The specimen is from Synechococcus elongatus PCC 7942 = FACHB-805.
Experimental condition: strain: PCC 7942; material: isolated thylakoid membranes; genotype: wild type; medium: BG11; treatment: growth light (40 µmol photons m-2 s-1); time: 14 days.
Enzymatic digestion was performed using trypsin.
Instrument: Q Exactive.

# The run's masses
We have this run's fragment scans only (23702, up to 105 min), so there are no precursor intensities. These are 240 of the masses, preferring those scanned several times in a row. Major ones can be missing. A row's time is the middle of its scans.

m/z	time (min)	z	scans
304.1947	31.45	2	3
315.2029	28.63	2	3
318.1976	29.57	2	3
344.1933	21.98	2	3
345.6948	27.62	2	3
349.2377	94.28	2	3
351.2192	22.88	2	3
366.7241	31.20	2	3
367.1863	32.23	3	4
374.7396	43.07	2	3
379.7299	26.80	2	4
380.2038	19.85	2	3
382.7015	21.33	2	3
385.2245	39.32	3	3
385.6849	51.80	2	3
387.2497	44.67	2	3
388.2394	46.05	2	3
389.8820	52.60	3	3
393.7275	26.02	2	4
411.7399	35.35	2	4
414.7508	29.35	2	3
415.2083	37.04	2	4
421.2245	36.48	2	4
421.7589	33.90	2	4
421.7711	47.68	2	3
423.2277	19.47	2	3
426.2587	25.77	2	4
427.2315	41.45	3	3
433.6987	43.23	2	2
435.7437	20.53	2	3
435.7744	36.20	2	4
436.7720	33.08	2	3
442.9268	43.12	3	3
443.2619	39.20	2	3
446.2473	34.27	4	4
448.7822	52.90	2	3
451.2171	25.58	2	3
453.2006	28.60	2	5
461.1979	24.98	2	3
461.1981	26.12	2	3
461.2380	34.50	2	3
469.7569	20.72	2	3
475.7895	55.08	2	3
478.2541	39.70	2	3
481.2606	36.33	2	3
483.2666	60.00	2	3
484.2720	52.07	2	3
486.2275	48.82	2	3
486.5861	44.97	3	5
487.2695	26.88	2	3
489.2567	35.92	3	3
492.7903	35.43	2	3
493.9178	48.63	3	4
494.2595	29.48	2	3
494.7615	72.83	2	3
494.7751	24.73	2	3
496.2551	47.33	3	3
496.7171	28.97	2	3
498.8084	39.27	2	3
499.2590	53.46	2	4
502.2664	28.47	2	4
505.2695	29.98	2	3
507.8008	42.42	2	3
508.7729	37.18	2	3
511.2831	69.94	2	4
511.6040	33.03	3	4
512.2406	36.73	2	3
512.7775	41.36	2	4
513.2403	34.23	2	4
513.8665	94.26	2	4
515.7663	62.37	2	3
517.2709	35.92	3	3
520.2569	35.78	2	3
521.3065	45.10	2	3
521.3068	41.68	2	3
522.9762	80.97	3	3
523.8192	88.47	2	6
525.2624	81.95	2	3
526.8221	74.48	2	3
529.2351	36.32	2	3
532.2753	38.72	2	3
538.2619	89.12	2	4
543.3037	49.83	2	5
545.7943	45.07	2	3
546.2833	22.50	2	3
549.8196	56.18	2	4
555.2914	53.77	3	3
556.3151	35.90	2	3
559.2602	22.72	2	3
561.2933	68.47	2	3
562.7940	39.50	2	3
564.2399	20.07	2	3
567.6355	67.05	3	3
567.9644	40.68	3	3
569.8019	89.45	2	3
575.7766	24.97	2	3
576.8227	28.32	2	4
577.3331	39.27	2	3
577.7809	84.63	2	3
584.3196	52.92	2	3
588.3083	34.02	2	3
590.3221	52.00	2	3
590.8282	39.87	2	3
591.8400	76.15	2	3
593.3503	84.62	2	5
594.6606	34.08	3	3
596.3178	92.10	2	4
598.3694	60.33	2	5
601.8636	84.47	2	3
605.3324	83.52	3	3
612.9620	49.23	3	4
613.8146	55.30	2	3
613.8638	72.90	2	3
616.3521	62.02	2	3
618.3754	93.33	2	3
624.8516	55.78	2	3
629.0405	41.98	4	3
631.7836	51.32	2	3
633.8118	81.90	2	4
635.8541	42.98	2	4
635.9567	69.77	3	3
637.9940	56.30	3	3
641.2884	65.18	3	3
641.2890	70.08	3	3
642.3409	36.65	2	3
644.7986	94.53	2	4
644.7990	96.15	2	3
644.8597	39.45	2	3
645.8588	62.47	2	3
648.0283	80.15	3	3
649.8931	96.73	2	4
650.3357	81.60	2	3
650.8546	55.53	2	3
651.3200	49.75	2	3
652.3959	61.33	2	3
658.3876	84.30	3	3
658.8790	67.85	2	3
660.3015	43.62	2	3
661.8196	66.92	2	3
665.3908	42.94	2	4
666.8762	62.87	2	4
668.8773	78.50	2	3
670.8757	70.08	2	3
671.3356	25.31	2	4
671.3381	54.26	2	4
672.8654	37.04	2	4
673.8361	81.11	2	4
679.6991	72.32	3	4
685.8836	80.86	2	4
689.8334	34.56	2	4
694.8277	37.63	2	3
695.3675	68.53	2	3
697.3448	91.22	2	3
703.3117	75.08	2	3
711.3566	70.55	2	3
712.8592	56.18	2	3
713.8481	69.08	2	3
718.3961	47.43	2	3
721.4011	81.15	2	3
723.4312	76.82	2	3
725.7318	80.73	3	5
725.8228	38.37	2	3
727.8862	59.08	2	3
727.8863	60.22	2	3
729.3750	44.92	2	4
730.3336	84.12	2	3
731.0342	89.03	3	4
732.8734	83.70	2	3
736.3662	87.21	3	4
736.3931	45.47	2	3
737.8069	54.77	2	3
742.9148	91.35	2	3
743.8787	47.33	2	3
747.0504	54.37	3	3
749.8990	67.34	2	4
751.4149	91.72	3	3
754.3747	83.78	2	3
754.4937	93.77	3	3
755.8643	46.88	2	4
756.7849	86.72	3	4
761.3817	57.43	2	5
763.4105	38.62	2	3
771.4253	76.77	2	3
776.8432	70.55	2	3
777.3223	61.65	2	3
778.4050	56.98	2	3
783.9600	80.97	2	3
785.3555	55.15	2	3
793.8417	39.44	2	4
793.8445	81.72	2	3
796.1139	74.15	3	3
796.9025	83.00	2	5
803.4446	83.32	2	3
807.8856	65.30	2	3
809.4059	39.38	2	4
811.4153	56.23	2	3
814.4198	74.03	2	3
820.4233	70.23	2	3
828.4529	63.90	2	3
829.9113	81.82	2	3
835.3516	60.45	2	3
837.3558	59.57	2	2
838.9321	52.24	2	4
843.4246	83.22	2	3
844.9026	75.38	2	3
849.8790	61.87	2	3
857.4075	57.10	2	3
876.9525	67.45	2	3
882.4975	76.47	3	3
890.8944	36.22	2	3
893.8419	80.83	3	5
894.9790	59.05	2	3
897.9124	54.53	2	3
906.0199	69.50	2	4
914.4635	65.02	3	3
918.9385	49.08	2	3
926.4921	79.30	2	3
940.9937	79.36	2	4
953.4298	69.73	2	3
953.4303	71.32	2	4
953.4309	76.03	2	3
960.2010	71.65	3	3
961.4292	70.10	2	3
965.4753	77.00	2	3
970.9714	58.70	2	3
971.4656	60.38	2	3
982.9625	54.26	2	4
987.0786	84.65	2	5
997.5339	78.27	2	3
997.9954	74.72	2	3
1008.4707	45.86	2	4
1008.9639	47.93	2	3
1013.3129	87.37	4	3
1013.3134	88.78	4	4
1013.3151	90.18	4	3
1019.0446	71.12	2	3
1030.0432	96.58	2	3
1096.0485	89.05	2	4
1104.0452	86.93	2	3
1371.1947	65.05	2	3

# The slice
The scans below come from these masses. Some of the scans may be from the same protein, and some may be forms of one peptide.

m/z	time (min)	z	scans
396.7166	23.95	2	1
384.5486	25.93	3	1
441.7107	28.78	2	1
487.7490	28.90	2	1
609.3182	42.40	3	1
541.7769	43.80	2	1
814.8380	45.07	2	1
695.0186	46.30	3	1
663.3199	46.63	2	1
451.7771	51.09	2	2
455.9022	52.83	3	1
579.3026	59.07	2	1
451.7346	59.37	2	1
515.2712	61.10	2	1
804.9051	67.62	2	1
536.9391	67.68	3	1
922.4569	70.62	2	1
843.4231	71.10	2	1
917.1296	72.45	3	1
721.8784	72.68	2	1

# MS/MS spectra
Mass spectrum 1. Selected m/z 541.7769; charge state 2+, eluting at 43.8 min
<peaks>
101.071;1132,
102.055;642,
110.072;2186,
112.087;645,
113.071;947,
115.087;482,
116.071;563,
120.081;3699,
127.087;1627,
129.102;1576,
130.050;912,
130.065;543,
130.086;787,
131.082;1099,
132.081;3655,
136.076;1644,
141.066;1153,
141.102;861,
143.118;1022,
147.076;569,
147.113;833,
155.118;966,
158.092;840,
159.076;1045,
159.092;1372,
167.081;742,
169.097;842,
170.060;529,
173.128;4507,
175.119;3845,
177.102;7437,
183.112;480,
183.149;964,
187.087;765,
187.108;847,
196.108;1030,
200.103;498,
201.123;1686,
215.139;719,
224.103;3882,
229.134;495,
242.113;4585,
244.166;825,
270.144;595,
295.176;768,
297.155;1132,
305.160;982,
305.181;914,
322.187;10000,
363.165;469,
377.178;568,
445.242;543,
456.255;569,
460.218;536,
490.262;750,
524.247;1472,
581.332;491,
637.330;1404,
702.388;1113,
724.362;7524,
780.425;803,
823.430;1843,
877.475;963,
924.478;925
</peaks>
What each peak is:
y1 +R	175.119
y2 +F	322.187
y4 +SD	524.247
y5 +L	637.330
y6 +S	724.362
y7 +V	823.430
y8 +T	924.478
b2 +GT	159.076
y1-NH3	158.092
y2-NH3	305.160
b2-H2O	141.066
b3-H2O	242.113
a2	131.082
VS-H2O internal	169.097
TV-CO internal	173.128
TV-H2O internal	183.112
VS internal	187.108
TV internal	201.123
immonium R-NH3	112.087
immonium F	120.081
Proposed sequence: GTTVSLSDFR (99%)

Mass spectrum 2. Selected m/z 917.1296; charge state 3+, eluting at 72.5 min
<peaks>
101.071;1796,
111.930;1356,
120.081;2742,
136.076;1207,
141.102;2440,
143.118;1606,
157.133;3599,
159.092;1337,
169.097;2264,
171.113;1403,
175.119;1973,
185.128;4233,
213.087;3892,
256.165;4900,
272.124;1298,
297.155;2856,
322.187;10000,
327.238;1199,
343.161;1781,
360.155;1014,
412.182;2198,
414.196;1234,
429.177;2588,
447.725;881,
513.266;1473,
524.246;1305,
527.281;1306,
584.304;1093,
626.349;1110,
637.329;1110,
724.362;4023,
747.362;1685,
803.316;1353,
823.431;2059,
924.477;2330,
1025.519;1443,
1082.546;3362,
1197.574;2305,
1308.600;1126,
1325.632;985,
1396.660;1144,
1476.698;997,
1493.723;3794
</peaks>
Against scan 1, the neutral mass is about 1666.83 Da heavier. Recurring here: that scan's y1, y2, y4, y5, y6, y7 and y8.
What each peak is:
y1 +R	175.119
y2 +F	322.187
y4 +SD	524.246
y5 +L	637.329
y6 +S	724.362
y7 +V	823.431
y8 +T	924.477
y9 +T	1025.519
y9^2	513.266
y10 +G	1082.546
y11 +D	1197.574
y12 +Q	1325.632
y13 +A	1396.660
y14 +P	1493.723
y14^2	747.362
b2 +AI	185.128
b3 +A	256.165
b6 +VGD	527.281
b7 +V	626.349
y12-NH3	1308.600
y14-NH3	1476.698
a2	157.133
AP-CO internal	141.102
AV-CO internal	143.118
AP internal	169.097
AV internal	171.113
PD internal	213.087
VGD internal	272.124
PAQ internal	297.155
AVGD internal	343.161
PDF internal	360.155
PAQD internal	412.182
immonium Q	101.071
immonium F	120.081
Proposed sequence: AIAVGDVAPDFSLPAQDGTTVSLSDFR (99%)

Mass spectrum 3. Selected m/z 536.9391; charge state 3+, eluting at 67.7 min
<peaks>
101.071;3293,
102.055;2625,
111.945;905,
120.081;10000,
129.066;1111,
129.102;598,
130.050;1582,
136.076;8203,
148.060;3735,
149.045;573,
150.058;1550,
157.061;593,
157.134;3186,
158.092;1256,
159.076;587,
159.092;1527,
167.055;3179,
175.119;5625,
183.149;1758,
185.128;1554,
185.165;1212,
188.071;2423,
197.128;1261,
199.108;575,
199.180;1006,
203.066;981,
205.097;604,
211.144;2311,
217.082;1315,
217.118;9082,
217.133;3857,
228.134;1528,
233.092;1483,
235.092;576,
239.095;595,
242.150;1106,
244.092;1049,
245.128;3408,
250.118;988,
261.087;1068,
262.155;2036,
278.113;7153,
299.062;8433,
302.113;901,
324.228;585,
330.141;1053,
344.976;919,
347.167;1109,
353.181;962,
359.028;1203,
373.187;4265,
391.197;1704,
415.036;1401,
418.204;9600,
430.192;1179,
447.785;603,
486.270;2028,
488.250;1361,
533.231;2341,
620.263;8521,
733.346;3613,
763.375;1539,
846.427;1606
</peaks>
What each peak is:
y1 +R	175.119
y3 +GD	347.167
y4 +A	418.204
y5 +D	533.231
y6 +S	620.263
y7 +L	733.346
y8 +L	846.427
b2 +YN	278.113
b3 +L	391.197
b4 +P	488.250
b6 +FQ	763.375
y1-NH3	158.092
y3-NH3	330.141
b2-NH3	261.087
b3-H2O	373.187
a2	250.118
AG internal	129.066
LP-CO internal	183.149
SD internal	203.066
LP internal	211.144
PF-CO internal	217.133
NL internal	228.134
QL internal	242.150
DAG internal	244.092
PF internal	245.128
LPFQ internal	486.270
immonium Q	101.071
immonium F	120.081
immonium Y	136.076
Proposed sequence: YNLPFQLLSDAGDR (99%)

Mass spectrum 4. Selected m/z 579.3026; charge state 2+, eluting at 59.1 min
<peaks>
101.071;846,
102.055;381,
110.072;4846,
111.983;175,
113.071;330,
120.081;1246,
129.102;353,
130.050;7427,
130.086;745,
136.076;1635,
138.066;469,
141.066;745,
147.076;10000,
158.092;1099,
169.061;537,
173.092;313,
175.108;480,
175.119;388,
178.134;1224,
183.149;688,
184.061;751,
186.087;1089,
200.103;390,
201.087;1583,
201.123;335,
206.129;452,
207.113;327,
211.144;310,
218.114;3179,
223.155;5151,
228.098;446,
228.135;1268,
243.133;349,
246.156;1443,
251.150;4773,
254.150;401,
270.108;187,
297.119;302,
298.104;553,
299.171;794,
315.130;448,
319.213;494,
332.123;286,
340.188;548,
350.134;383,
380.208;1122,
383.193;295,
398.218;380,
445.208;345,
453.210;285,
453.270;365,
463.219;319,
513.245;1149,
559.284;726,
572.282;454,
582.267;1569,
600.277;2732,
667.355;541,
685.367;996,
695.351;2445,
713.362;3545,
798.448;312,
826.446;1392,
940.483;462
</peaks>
What each peak is:
y1 +Q	147.076
y2 +A	218.114
b2 +HI	251.150
b3 +F	398.218
b4 +D	513.245
b5 +S	600.277
b6 +L	713.362
b7 +L	826.446
b8 +N	940.483
y1-NH3	130.050
y2-H2O	200.103
y2-NH3	201.087
y3-NH3	315.130
b3-H2O	380.208
b5-H2O	582.267
b6-H2O	695.351
a2	223.155
a5	572.282
a6	685.367
a7	798.448
NA-CO internal	158.092
NA internal	186.087
SL internal	201.123
LN internal	228.135
LNA internal	299.171
FDS-H2O internal	332.123
FDS internal	350.134
IFDS internal	463.219
immonium Q	101.071
immonium H	110.072
immonium F	120.081
Proposed sequence: HIFDSLLNAQ (99%)

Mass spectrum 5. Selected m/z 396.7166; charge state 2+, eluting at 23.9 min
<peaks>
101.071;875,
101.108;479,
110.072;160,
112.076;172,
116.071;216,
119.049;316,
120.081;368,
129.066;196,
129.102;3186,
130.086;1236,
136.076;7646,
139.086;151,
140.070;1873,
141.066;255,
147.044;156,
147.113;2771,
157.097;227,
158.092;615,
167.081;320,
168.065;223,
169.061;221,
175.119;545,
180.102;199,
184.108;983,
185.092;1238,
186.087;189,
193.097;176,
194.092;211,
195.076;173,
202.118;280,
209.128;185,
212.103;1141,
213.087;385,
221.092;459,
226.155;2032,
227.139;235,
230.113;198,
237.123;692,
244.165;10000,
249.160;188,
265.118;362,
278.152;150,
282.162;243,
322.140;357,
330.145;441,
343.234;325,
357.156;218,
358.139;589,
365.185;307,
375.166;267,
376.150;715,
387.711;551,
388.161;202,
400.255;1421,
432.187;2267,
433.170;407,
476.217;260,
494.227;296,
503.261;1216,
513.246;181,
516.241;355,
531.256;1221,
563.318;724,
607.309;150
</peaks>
What each peak is:
y1 +K	147.113
y2 +P	244.165
y3 +V	343.234
y4 +G	400.255
y5 +Y	563.318
y5^2	282.162
b2 +QT	230.113
y1-H2O	129.102
y1-NH3	130.086
y2-H2O	226.155
y2-NH3	227.139
b2-H2O	212.103
b2-NH3	213.087
b3-H2O	375.166
b3-NH3	376.150
b4-H2O	432.187
b4-NH3	433.170
b5-H2O	531.256
a1	101.071
a2	202.118
a3	365.185
precursor-H2O^2	387.711
GV internal	157.097
YG-CO internal	193.097
YG internal	221.092
TY-CO internal	237.123
TY internal	265.118
TYG internal	322.140
immonium K	101.108
immonium Y	136.076
Proposed sequence: QTYGVPK (99%)

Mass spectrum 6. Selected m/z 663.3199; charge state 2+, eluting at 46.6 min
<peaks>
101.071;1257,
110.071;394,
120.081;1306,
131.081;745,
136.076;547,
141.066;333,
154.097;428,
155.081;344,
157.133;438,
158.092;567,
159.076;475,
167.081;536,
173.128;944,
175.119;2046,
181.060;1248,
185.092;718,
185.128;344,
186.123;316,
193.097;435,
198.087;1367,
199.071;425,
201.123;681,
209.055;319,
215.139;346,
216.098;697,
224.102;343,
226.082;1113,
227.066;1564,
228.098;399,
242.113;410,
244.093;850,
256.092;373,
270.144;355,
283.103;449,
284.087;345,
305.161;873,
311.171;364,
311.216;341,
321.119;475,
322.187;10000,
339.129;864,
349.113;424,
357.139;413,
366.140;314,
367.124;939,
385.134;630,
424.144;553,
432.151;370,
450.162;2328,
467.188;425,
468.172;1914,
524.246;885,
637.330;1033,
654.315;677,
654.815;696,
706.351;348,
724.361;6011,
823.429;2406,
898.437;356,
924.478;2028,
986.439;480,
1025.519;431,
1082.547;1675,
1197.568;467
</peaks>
Relative to scan 1, this peptide measures about 243.09 Da heavier. The peaks in common include that scan's y1, y2, y4, y5, y6, y7 and y8.
What each peak is:
y1 +R	175.119
y2 +F	322.187
y4 +SD	524.246
y5 +L	637.330
y6 +S	724.361
y7 +V	823.429
y8 +T	924.478
y9 +T	1025.519
y10 +G	1082.547
y11 +D	1197.568
b2 +QD	244.093
y1-NH3	158.092
y2-NH3	305.161
y6-H2O	706.351
b2-H2O	226.082
b2-NH3	227.066
b3-H2O	283.103
b3-NH3	284.087
b4-NH3	385.134
b10-H2O	986.439
a1	101.071
a2	216.098
precursor-H2O^2	654.315
GT-CO internal	131.081
GT-H2O internal	141.066
GT internal	159.076
TV-CO internal	173.128
TV internal	201.123
immonium F	120.081
precursor-H2O^2+i	654.815
Proposed sequence: QDGTTVSLSDFR (99%)

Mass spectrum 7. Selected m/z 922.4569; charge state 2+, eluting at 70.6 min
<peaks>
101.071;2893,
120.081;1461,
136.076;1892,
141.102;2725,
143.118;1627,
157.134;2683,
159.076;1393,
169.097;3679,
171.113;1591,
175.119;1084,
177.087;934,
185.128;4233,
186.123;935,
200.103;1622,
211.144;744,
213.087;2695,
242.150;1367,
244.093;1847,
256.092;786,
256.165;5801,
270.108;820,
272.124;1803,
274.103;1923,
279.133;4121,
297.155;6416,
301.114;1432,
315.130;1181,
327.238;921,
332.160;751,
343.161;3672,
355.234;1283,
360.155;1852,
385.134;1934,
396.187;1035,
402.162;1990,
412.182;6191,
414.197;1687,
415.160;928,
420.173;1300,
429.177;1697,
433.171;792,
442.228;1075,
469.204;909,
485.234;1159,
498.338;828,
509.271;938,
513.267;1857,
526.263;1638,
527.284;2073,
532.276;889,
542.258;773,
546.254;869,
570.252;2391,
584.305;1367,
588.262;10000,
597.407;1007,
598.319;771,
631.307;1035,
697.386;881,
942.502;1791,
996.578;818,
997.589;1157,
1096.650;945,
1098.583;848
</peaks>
Compared with scan 2, this peptide measures about 905.47 Da lighter. Recurring here: that scan's b2, b3 and b6. Shifted by that mass: that scan's y12 to 420.173 (y4 here), y14 to 588.262 (y6 here).
What each peak is:
y2 +GT	177.087
y4 +QD	420.173
y6 +PA	588.262
b2 +AI	185.128
b3 +A	256.165
b4 +V	355.234
b6 +GD	527.284
b8 +VA	697.386
y2-H2O	159.076
y3-H2O	274.103
y4-H2O	402.162
y6-H2O	570.252
b6-H2O	509.271
a2	157.134
a4	327.238
VGD internal	272.124
PAQ internal	297.155
QDG internal	301.114
AQD internal	315.130
AVGD internal	343.161
PDF internal	360.155
PAQD internal	412.182
PAQDG internal	469.204
immonium Q	101.071
immonium F	120.081
Proposed sequence: AIAVGDVAPDFSLPAQDGT (90%)

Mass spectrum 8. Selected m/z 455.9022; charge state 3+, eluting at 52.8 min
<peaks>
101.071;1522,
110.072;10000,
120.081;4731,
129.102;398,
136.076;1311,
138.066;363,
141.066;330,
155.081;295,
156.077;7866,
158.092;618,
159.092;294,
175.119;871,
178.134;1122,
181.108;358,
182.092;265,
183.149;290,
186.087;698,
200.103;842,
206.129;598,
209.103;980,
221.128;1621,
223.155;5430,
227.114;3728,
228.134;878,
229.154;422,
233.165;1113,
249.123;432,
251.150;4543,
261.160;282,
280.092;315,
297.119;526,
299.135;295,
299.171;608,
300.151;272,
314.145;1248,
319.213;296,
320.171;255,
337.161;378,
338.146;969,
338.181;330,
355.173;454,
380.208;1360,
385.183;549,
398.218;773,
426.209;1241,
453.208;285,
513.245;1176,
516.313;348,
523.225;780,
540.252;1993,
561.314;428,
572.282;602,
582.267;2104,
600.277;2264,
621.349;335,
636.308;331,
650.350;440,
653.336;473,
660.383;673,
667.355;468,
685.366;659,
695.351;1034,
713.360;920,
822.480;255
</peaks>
Relative to scan 4, this peptide measures about 208.09 Da heavier. The peaks in common include scan 4's b2, b3, b4, b5 and b6. Shifted by that mass: that scan's y1 to 355.173 (y3 here), y2 to 426.209 (y4 here).
What each peak is:
y1 +H	156.077
y2 +A	227.114
y3 +Q	355.173
y4 +A	426.209
y5 +N	540.252
y6 +L	653.336
b2 +HI	251.150
b3 +F	398.218
b4 +D	513.245
b5 +S	600.277
b6 +L	713.360
y1-H2O	138.066
y2-H2O	209.103
y3-H2O	337.161
y3-NH3	338.146
y5-NH3	523.225
y6-NH3	636.308
b3-H2O	380.208
b5-H2O	582.267
b6-H2O	695.351
a2	223.155
a5	572.282
a6	685.366
NA-CO internal	158.092
NA internal	186.087
AQ internal	200.103
LN internal	228.134
IF-CO internal	233.165
IF internal	261.160
LNA internal	299.171
NAQ internal	314.145
NAQA internal	385.183
immonium Q	101.071
immonium H	110.072
immonium F	120.081
Proposed sequence: HIFDSLLNAQAH (99%)

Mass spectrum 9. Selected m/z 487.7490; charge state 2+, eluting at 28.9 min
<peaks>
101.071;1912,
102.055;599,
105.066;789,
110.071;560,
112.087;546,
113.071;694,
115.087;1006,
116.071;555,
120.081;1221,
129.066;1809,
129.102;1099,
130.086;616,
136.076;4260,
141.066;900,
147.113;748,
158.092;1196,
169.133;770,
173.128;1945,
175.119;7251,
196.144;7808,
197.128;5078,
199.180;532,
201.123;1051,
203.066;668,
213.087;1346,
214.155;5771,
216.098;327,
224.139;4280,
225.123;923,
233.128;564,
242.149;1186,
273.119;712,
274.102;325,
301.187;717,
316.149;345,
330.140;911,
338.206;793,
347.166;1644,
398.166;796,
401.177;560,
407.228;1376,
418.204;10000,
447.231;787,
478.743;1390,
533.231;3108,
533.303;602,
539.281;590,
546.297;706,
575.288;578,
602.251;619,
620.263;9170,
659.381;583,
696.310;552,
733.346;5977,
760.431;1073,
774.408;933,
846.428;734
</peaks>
Against scan 3, this peptide measures about 634.31 Da lighter. Shared peaks include that scan's y1, y3, y4, y5, y6, y7 and y8.
What each peak is:
y1 +R	175.119
y3 +GD	347.166
y4 +A	418.204
y5 +D	533.231
y6 +S	620.263
y7 +L	733.346
y8 +L	846.428
b2 +QL	242.149
y1-NH3	158.092
y2-NH3	273.119
y3-NH3	330.140
y4-NH3	401.177
y6-H2O	602.251
b2-H2O	224.139
b2-NH3	225.123
b3-NH3	338.206
b5-H2O	539.281
a1	101.071
a2	214.155
precursor-H2O^2	478.743
AG internal	129.066
LS-CO internal	173.128
LS internal	201.123
SD internal	203.066
SDA internal	274.102
LSD internal	316.149
immonium R-NH3	112.087
Proposed sequence: QLLSDAGDR (99%)

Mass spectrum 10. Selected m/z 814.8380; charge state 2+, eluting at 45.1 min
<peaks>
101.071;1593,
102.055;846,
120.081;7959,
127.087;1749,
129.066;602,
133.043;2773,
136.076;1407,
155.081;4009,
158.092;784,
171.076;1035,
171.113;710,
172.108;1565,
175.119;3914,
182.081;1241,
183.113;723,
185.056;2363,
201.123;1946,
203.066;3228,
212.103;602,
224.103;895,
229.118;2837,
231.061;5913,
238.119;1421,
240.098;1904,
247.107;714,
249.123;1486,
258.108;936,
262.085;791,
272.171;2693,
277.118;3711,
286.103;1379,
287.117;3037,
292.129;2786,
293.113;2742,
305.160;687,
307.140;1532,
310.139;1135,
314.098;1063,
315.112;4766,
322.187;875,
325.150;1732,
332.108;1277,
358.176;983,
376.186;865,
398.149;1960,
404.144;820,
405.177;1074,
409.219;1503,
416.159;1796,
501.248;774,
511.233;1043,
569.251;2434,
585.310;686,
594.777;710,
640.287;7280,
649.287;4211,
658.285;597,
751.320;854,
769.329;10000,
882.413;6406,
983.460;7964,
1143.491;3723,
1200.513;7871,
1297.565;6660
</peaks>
What each peak is:
y1 +R	175.119
y2 +F	322.187
y3 +S	409.219
y4 +C(cam)	569.251
y5 +A	640.287
y6 +E	769.329
y7 +I	882.413
y8 +T	983.460
y9 +C(cam)	1143.491
y10 +G	1200.513
y11 +P	1297.565
y11^2	649.287
b2 +DD	231.061
b3 +T	332.108
y1-NH3	158.092
y2-NH3	305.160
y6-H2O	751.320
b3-H2O	314.098
a2	203.066
PG-CO internal	127.087
PG internal	155.081
C(cam)T internal	262.085
PGC(cam) internal	315.112
TPGC(cam) internal	416.159
PGC(cam)TIE internal	658.285
immonium E	102.055
immonium F	120.081
immonium C(cam)	133.043
Proposed sequence: DDTPGC(cam)TIEAC(cam)SFR (99%)

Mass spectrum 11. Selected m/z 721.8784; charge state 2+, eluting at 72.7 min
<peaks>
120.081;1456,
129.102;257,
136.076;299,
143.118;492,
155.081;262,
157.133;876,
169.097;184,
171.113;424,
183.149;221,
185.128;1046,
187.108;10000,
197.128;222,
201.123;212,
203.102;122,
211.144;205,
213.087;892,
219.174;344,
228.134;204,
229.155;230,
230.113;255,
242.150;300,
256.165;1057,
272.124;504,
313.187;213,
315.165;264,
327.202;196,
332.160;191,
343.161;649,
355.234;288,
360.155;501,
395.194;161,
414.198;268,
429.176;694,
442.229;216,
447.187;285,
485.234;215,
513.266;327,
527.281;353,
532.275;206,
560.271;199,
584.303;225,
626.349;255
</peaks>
Against scan 7, this peptide measures about 401.16 Da lighter. The peaks in common include that scan's b2, b3, b4 and b6. Shifted by that mass: that scan's y6 to 187.108 (y2 here).
What each peak is:
y2 +PA	187.108
b2 +AI	185.128
b3 +A	256.165
b4 +V	355.234
b6 +GD	527.281
b7 +V	626.349
y2-H2O	169.097
a2	157.133
AV-CO internal	143.118
AV internal	171.113
LP-CO internal	183.149
SL internal	201.123
LP internal	211.144
PD internal	213.087
AVG internal	228.134
VGD internal	272.124
AVGD internal	343.161
PDF internal	360.155
PDFS internal	447.187
PDFSL internal	560.271
immonium F	120.081
Proposed sequence: AIAVGDVAPDFSLPA (60%)

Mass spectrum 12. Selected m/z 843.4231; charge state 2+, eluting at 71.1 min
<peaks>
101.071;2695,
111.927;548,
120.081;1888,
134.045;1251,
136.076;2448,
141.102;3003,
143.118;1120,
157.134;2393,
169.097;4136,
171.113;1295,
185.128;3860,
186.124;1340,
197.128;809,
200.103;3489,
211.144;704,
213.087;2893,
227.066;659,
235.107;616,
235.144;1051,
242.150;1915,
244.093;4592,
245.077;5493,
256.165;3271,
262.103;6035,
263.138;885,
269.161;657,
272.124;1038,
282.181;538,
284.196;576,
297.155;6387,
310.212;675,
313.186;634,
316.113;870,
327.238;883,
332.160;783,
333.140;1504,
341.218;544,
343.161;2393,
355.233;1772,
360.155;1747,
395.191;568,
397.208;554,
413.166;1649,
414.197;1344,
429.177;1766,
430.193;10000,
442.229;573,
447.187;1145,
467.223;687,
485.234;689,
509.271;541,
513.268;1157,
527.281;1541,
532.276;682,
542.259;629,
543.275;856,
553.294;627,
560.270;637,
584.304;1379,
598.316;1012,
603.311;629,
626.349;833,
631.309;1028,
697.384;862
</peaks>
Against scan 7, the neutral mass is about 158.07 Da lighter. Recurring here: scan 7's b2, b3, b4, b6 and b8. Moved by the same mass: scan 7's y4 to 262.103 (y2 here), y6 to 430.193 (y4 here).
What each peak is:
y1 +D	134.045
y2 +Q	262.103
y3 +A	333.140
y4 +P	430.193
y5 +L	543.275
b2 +AI	185.128
b3 +A	256.165
b4 +V	355.233
b6 +GD	527.281
b7 +V	626.349
b8 +A	697.384
y2-H2O	244.093
y2-NH3	245.077
y3-NH3	316.113
y4-NH3	413.166
b6-H2O	509.271
a2	157.134
a4	327.238
AP-CO internal	141.102
AV-CO internal	143.118
AP internal	169.097
AV internal	171.113
AQ internal	200.103
LP internal	211.144
PD internal	213.087
FS internal	235.107
VGD internal	272.124
LPA internal	282.181
IAV internal	284.196
PAQ internal	297.155
IAVG internal	341.218
AVGD internal	343.161
PDF internal	360.155
PDFS internal	447.187
PDFSL internal	560.270
immonium Q	101.071
immonium F	120.081
Proposed sequence: AIAVGDVAPDFSLPAQD (99%)

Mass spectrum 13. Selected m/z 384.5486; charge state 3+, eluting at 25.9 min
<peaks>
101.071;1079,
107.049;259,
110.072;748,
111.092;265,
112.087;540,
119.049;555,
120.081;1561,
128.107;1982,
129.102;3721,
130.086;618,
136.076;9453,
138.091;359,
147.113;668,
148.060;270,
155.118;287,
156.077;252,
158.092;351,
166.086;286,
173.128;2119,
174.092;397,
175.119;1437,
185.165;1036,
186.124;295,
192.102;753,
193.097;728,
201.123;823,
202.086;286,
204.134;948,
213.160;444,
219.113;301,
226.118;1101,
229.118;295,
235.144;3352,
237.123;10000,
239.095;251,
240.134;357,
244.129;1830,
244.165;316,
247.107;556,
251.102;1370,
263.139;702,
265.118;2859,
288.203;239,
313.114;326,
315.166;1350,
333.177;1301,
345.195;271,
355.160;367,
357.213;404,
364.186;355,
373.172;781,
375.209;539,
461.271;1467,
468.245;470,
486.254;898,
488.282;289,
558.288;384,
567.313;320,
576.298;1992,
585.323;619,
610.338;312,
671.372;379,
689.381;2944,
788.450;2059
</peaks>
What each peak is:
y1 +K	147.113
y2 +G	204.134
y3 +E	333.177
y4 +K	461.271
y5 +D	576.298
y6 +I	689.381
y6^2	345.195
y7 +V	788.450
b2 +VT	201.123
b3 +Y	364.186
y1-H2O	129.102
y1-NH3	130.086
y2-H2O	186.124
y3-H2O	315.166
y5-H2O	558.288
y6-H2O	671.372
a2	173.128
DKE-H2O internal	355.160
IDK internal	357.213
DKE internal	373.172
IDKE internal	486.254
immonium Y	136.076
Proposed sequence: VTYVIDKEGK (99%)

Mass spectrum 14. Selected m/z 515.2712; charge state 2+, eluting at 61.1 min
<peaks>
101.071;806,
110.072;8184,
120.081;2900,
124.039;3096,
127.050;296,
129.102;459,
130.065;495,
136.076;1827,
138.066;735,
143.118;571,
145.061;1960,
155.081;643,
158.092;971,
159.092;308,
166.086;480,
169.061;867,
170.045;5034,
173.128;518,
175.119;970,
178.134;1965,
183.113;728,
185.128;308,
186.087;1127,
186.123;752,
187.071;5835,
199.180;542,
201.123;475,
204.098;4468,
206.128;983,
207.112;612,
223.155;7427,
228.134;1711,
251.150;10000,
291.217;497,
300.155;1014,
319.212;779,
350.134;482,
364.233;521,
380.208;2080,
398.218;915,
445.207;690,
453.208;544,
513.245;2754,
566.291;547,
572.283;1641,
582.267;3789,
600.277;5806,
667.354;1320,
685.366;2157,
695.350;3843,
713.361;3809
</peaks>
Relative to scan 4, this peptide measures about 128.06 Da lighter. Recurring here: scan 4's b2, b3, b4, b5 and b6.
What each peak is:
y2 +NA	204.098
b2 +HI	251.150
b3 +F	398.218
b4 +D	513.245
b5 +S	600.277
b6 +L	713.361
y2-H2O	186.087
y2-NH3	187.071
y3-NH3	300.155
b3-H2O	380.208
b5-H2O	582.267
b6-H2O	695.350
a2	223.155
a5	572.283
a6	685.366
SL-CO internal	173.128
SL-H2O internal	183.113
SL internal	201.123
LN internal	228.134
FDS internal	350.134
immonium H	110.072
immonium F	120.081
Proposed sequence: HIFDSLLNA (99%)

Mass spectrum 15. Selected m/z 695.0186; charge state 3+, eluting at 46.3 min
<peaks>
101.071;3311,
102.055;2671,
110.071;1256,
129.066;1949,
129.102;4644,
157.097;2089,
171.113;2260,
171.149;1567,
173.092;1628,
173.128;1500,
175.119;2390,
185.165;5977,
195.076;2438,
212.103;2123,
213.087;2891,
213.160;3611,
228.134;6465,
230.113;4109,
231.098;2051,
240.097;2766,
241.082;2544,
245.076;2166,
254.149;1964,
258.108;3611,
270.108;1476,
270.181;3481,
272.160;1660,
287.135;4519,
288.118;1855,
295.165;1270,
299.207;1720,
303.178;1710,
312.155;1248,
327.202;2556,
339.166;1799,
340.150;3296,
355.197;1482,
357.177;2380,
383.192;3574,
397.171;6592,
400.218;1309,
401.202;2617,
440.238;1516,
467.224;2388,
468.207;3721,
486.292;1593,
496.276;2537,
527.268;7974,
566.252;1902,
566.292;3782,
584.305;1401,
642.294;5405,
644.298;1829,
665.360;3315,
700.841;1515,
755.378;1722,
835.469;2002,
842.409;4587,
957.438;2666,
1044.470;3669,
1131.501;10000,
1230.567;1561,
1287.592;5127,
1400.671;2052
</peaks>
What each peak is:
y1 +R	175.119
y2 +Q	303.178
y3 +H	440.238
y4 +S	527.268
y5 +D	642.294
y6 +I	755.378
y7 +S	842.409
y8 +D	957.438
y9 +S	1044.470
y10 +S	1131.501
y10^2	566.252
y11 +V	1230.567
y12 +G	1287.592
y12^2	644.298
y13 +L	1400.671
y13^2	700.841
b2 +QE	258.108
b3 +V	357.177
b6 +GAV	584.305
b2-H2O	240.097
b2-NH3	241.082
b3-H2O	339.166
b3-NH3	340.150
b4-NH3	397.171
b5-H2O	467.224
b5-NH3	468.207
b6-H2O	566.292
b7-H2O	665.360
b9-H2O	835.469
a1	101.071
a2	230.113
GA internal	129.066
VG-CO internal	129.102
VG internal	157.097
AV internal	171.113
VL-CO internal	185.165
VL internal	213.160
VGA internal	228.134
AVV internal	270.181
VGAV internal	327.202
immonium E	102.055
immonium H	110.071
Proposed sequence: QEVGAVVLGVSSDSIDSHQR (99%)

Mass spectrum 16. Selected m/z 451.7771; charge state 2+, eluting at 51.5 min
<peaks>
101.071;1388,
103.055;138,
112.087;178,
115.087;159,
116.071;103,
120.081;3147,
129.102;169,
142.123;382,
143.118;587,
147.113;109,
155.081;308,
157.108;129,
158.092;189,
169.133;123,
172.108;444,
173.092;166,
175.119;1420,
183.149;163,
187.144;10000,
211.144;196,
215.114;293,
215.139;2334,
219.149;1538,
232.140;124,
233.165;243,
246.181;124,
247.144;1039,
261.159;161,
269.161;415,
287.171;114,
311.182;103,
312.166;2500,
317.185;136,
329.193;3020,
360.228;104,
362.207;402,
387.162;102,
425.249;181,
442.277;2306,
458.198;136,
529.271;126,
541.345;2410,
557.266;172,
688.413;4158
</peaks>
What each peak is:
y1 +R	175.119
y2 +G	232.140
y3 +P	329.193
y4 +I	442.277
y5 +V	541.345
y6 +F	688.413
b2 +TL	215.139
b3 +F	362.207
y1-H2O	157.108
y1-NH3	158.092
y2-NH3	215.114
y3-H2O	311.182
y3-NH3	312.166
y4-NH3	425.249
a2	187.144
PG internal	155.081
IP-CO internal	183.149
IP internal	211.144
FV-CO internal	219.149
LF-CO internal	233.165
FV internal	247.144
LF internal	261.159
LFV internal	360.228
immonium R-NH3	112.087
immonium F	120.081
Proposed sequence: TLFVIPGR (99%)

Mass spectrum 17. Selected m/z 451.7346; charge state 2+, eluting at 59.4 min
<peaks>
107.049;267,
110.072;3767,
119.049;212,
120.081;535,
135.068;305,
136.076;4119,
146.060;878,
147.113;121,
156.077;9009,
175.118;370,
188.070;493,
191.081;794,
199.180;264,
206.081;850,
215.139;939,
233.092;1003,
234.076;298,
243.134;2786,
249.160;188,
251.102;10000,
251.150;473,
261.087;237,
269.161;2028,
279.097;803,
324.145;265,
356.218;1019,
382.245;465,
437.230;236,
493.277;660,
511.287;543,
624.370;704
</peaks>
What each peak is:
y1 +H	156.077
y2 +L	269.161
y3 +L	382.245
y4 +E	511.287
y5 +L	624.370
b2 +DY	279.097
y2-H2O	251.150
y4-H2O	493.277
b2-H2O	261.087
a2	251.102
LE-CO internal	215.139
LE internal	243.134
LEL internal	356.218
immonium H	110.072
immonium Y	136.076
Proposed sequence: DYLELLH (99%)

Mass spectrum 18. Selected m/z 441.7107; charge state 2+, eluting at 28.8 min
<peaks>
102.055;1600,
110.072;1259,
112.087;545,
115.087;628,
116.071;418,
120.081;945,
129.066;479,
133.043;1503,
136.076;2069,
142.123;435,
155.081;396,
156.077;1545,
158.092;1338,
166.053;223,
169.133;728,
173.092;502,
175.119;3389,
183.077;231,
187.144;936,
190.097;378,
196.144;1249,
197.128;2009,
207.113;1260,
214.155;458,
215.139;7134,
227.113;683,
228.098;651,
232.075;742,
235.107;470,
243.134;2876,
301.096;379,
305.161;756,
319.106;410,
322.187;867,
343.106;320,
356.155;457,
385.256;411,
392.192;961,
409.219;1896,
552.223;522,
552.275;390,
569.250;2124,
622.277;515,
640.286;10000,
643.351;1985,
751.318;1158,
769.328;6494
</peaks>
Against scan 10, this peptide measures about 746.25 Da lighter. The peaks in common include scan 10's y1, y2, y3, y4, y5 and y6.
What each peak is:
y1 +R	175.119
y2 +F	322.187
y3 +S	409.219
y4 +C(cam)	569.250
y5 +A	640.286
y6 +E	769.328
b2 +IE	243.134
y1-NH3	158.092
y2-NH3	305.161
y3-NH3	392.192
y4-NH3	552.223
y5-H2O	622.277
y6-H2O	751.318
a2	215.139
SF-CO internal	207.113
AC(cam) internal	232.075
SF internal	235.107
AC(cam)S-H2O internal	301.096
AC(cam)S internal	319.106
immonium E	102.055
immonium R-NH3	112.087
immonium F	120.081
immonium C(cam)	133.043
Proposed sequence: IEAC(cam)SFR (99%)

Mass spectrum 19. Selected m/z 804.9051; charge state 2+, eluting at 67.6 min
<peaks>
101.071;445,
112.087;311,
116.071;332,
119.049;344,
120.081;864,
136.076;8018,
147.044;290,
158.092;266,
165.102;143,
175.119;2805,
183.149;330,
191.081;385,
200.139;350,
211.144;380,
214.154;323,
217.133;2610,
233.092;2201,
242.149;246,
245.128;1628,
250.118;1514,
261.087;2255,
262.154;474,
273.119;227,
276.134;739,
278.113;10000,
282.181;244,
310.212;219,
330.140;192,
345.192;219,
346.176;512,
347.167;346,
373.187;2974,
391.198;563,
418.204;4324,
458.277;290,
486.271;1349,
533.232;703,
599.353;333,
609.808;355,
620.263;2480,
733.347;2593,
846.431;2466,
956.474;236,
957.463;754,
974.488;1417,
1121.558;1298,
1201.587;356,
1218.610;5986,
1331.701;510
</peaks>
Same neutral mass as scan 3, in a different charge state and at about the same time. Recurring here: that scan's b3, y1, y3, y4, y5, y6, y7 and y8.
What each peak is:
y1 +R	175.119
y3 +GD	347.167
y4 +A	418.204
y5 +D	533.232
y6 +S	620.263
y7 +L	733.347
y8 +L	846.431
y9 +Q	974.488
y10 +F	1121.558
y11 +P	1218.610
y11^2	609.808
y12 +L	1331.701
b2 +YN	278.113
b3 +L	391.198
y1-NH3	158.092
y2-NH3	273.119
y3-NH3	330.140
y9-H2O	956.474
y9-NH3	957.463
y11-NH3	1201.587
b2-NH3	261.087
b3-H2O	373.187
a2	250.118
LP-CO internal	183.149
LP internal	211.144
QL-CO internal	214.154
PF-CO internal	217.133
QL internal	242.149
PF internal	245.128
FQ internal	276.134
LPFQ internal	486.271
PFQLL internal	599.353
immonium Q	101.071
immonium R-NH3	112.087
immonium F	120.081
immonium Y	136.076
Proposed sequence: YNLPFQLLSDAGDR (99%)

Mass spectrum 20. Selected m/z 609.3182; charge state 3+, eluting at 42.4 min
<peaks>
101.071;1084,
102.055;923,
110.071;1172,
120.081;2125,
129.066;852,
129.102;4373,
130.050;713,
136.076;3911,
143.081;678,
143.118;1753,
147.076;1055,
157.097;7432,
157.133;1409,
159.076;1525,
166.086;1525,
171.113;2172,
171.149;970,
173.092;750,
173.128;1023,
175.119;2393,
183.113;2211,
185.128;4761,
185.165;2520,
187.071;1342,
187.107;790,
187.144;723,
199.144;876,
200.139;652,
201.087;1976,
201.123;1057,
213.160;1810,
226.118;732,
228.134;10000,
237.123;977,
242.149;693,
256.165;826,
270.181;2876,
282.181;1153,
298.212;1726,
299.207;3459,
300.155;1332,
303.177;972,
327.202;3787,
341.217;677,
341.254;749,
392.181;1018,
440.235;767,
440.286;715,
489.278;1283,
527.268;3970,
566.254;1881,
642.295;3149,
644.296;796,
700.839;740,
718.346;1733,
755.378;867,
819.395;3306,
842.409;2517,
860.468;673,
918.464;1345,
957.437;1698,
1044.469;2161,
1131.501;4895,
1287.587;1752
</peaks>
Against scan 15, this peptide measures about 257.10 Da lighter. Recurring here: scan 15's y7, y8, y9, y10, y10^2, y12, y12^2 and y13^2. Moved by the same mass: scan 15's b6 to 327.202 (b4 here).
What each peak is:
y1 +R	175.119
y2 +Q	303.177
y3 +H	440.235
y4 +S	527.268
y5 +D	642.295
y6 +I	755.378
y7 +S	842.409
y8 +D	957.437
y9 +S	1044.469
y10 +S	1131.501
y10^2	566.254
y12 +GV	1287.587
y12^2	644.296
y13^2 +L	700.839
b2 +VG	157.097
b3 +A	228.134
b4 +V	327.202
a2	129.102
a3	200.139
a4	299.207
GA internal	129.066
AV-CO internal	143.118
AV internal	171.113
VV-CO internal	171.149
SI-CO internal	173.128
SI-H2O internal	183.113
VL-CO internal	185.165
VS internal	187.107
VV internal	199.144
SI internal	201.123
VL internal	213.160
AVV internal	270.181
immonium Q	101.071
immonium H	110.071
Proposed sequence: VGAVVLGVSSDSIDSHQR (99%)

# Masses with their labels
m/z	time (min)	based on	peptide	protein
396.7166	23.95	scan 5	QTYGVPK	thioredoxin-dependent peroxiredoxin (Q31LU7)
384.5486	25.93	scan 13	VTYVIDKEGK	thioredoxin-dependent peroxiredoxin (Q31LU7)
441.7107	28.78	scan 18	IEAC(cam)SFR	thioredoxin-dependent peroxiredoxin (Q31LU7)
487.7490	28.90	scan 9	QLLSDAGDR	thioredoxin-dependent peroxiredoxin (Q31LU7)
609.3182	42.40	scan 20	VGAVVLGVSSDSIDSHQR	thioredoxin-dependent peroxiredoxin (Q31LU7)
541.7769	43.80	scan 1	GTTVSLSDFR	thioredoxin-dependent peroxiredoxin (Q31LU7)
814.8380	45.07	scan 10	DDTPGC(cam)TIEAC(cam)SFR	thioredoxin-dependent peroxiredoxin (Q31LU7)
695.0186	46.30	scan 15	QEVGAVVLGVSSDSIDSHQR	thioredoxin-dependent peroxiredoxin (Q31LU7)
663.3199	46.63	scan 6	QDGTTVSLSDFR	thioredoxin-dependent peroxiredoxin (Q31LU7)
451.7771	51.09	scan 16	TLFVIPGR	thioredoxin-dependent peroxiredoxin (Q31LU7)
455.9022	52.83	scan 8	HIFDSLLNAQAH	thioredoxin-dependent peroxiredoxin (Q31LU7)
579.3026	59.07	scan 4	HIFDSLLNAQ	thioredoxin-dependent peroxiredoxin (Q31LU7)
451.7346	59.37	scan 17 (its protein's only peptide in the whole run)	DYLELLH	RNA polymerase sigma factor (Q31M40) (rests on one peptide)
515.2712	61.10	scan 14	HIFDSLLNA	thioredoxin-dependent peroxiredoxin (Q31LU7)
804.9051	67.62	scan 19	YNLPFQLLSDAGDR	thioredoxin-dependent peroxiredoxin (Q31LU7)
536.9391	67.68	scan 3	YNLPFQLLSDAGDR	thioredoxin-dependent peroxiredoxin (Q31LU7)
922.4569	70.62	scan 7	AIAVGDVAPDFSLPAQDGT	thioredoxin-dependent peroxiredoxin (Q31LU7)
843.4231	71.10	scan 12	AIAVGDVAPDFSLPAQD	thioredoxin-dependent peroxiredoxin (Q31LU7)
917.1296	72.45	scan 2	AIAVGDVAPDFSLPAQDGTTVSLSDFR	thioredoxin-dependent peroxiredoxin (Q31LU7)
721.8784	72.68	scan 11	AIAVGDVAPDFSLPA (uncertain)	thioredoxin-dependent peroxiredoxin (Q31LU7), if the peptide is right

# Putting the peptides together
- Scans 1, 2, 3, 4, 5, 6, 7, 8, 9, 10, 12, 13, 14, 15, 16, 18, 19 and 20: 17 peptides of thioredoxin-dependent peroxiredoxin (Synpcc7942_1942, Q31LU7). These scans cover residues 2-28, 41-54, 61-80, 85-98, 101-125 and 128-139 of its 150 residues. Scan 11 may belong here too.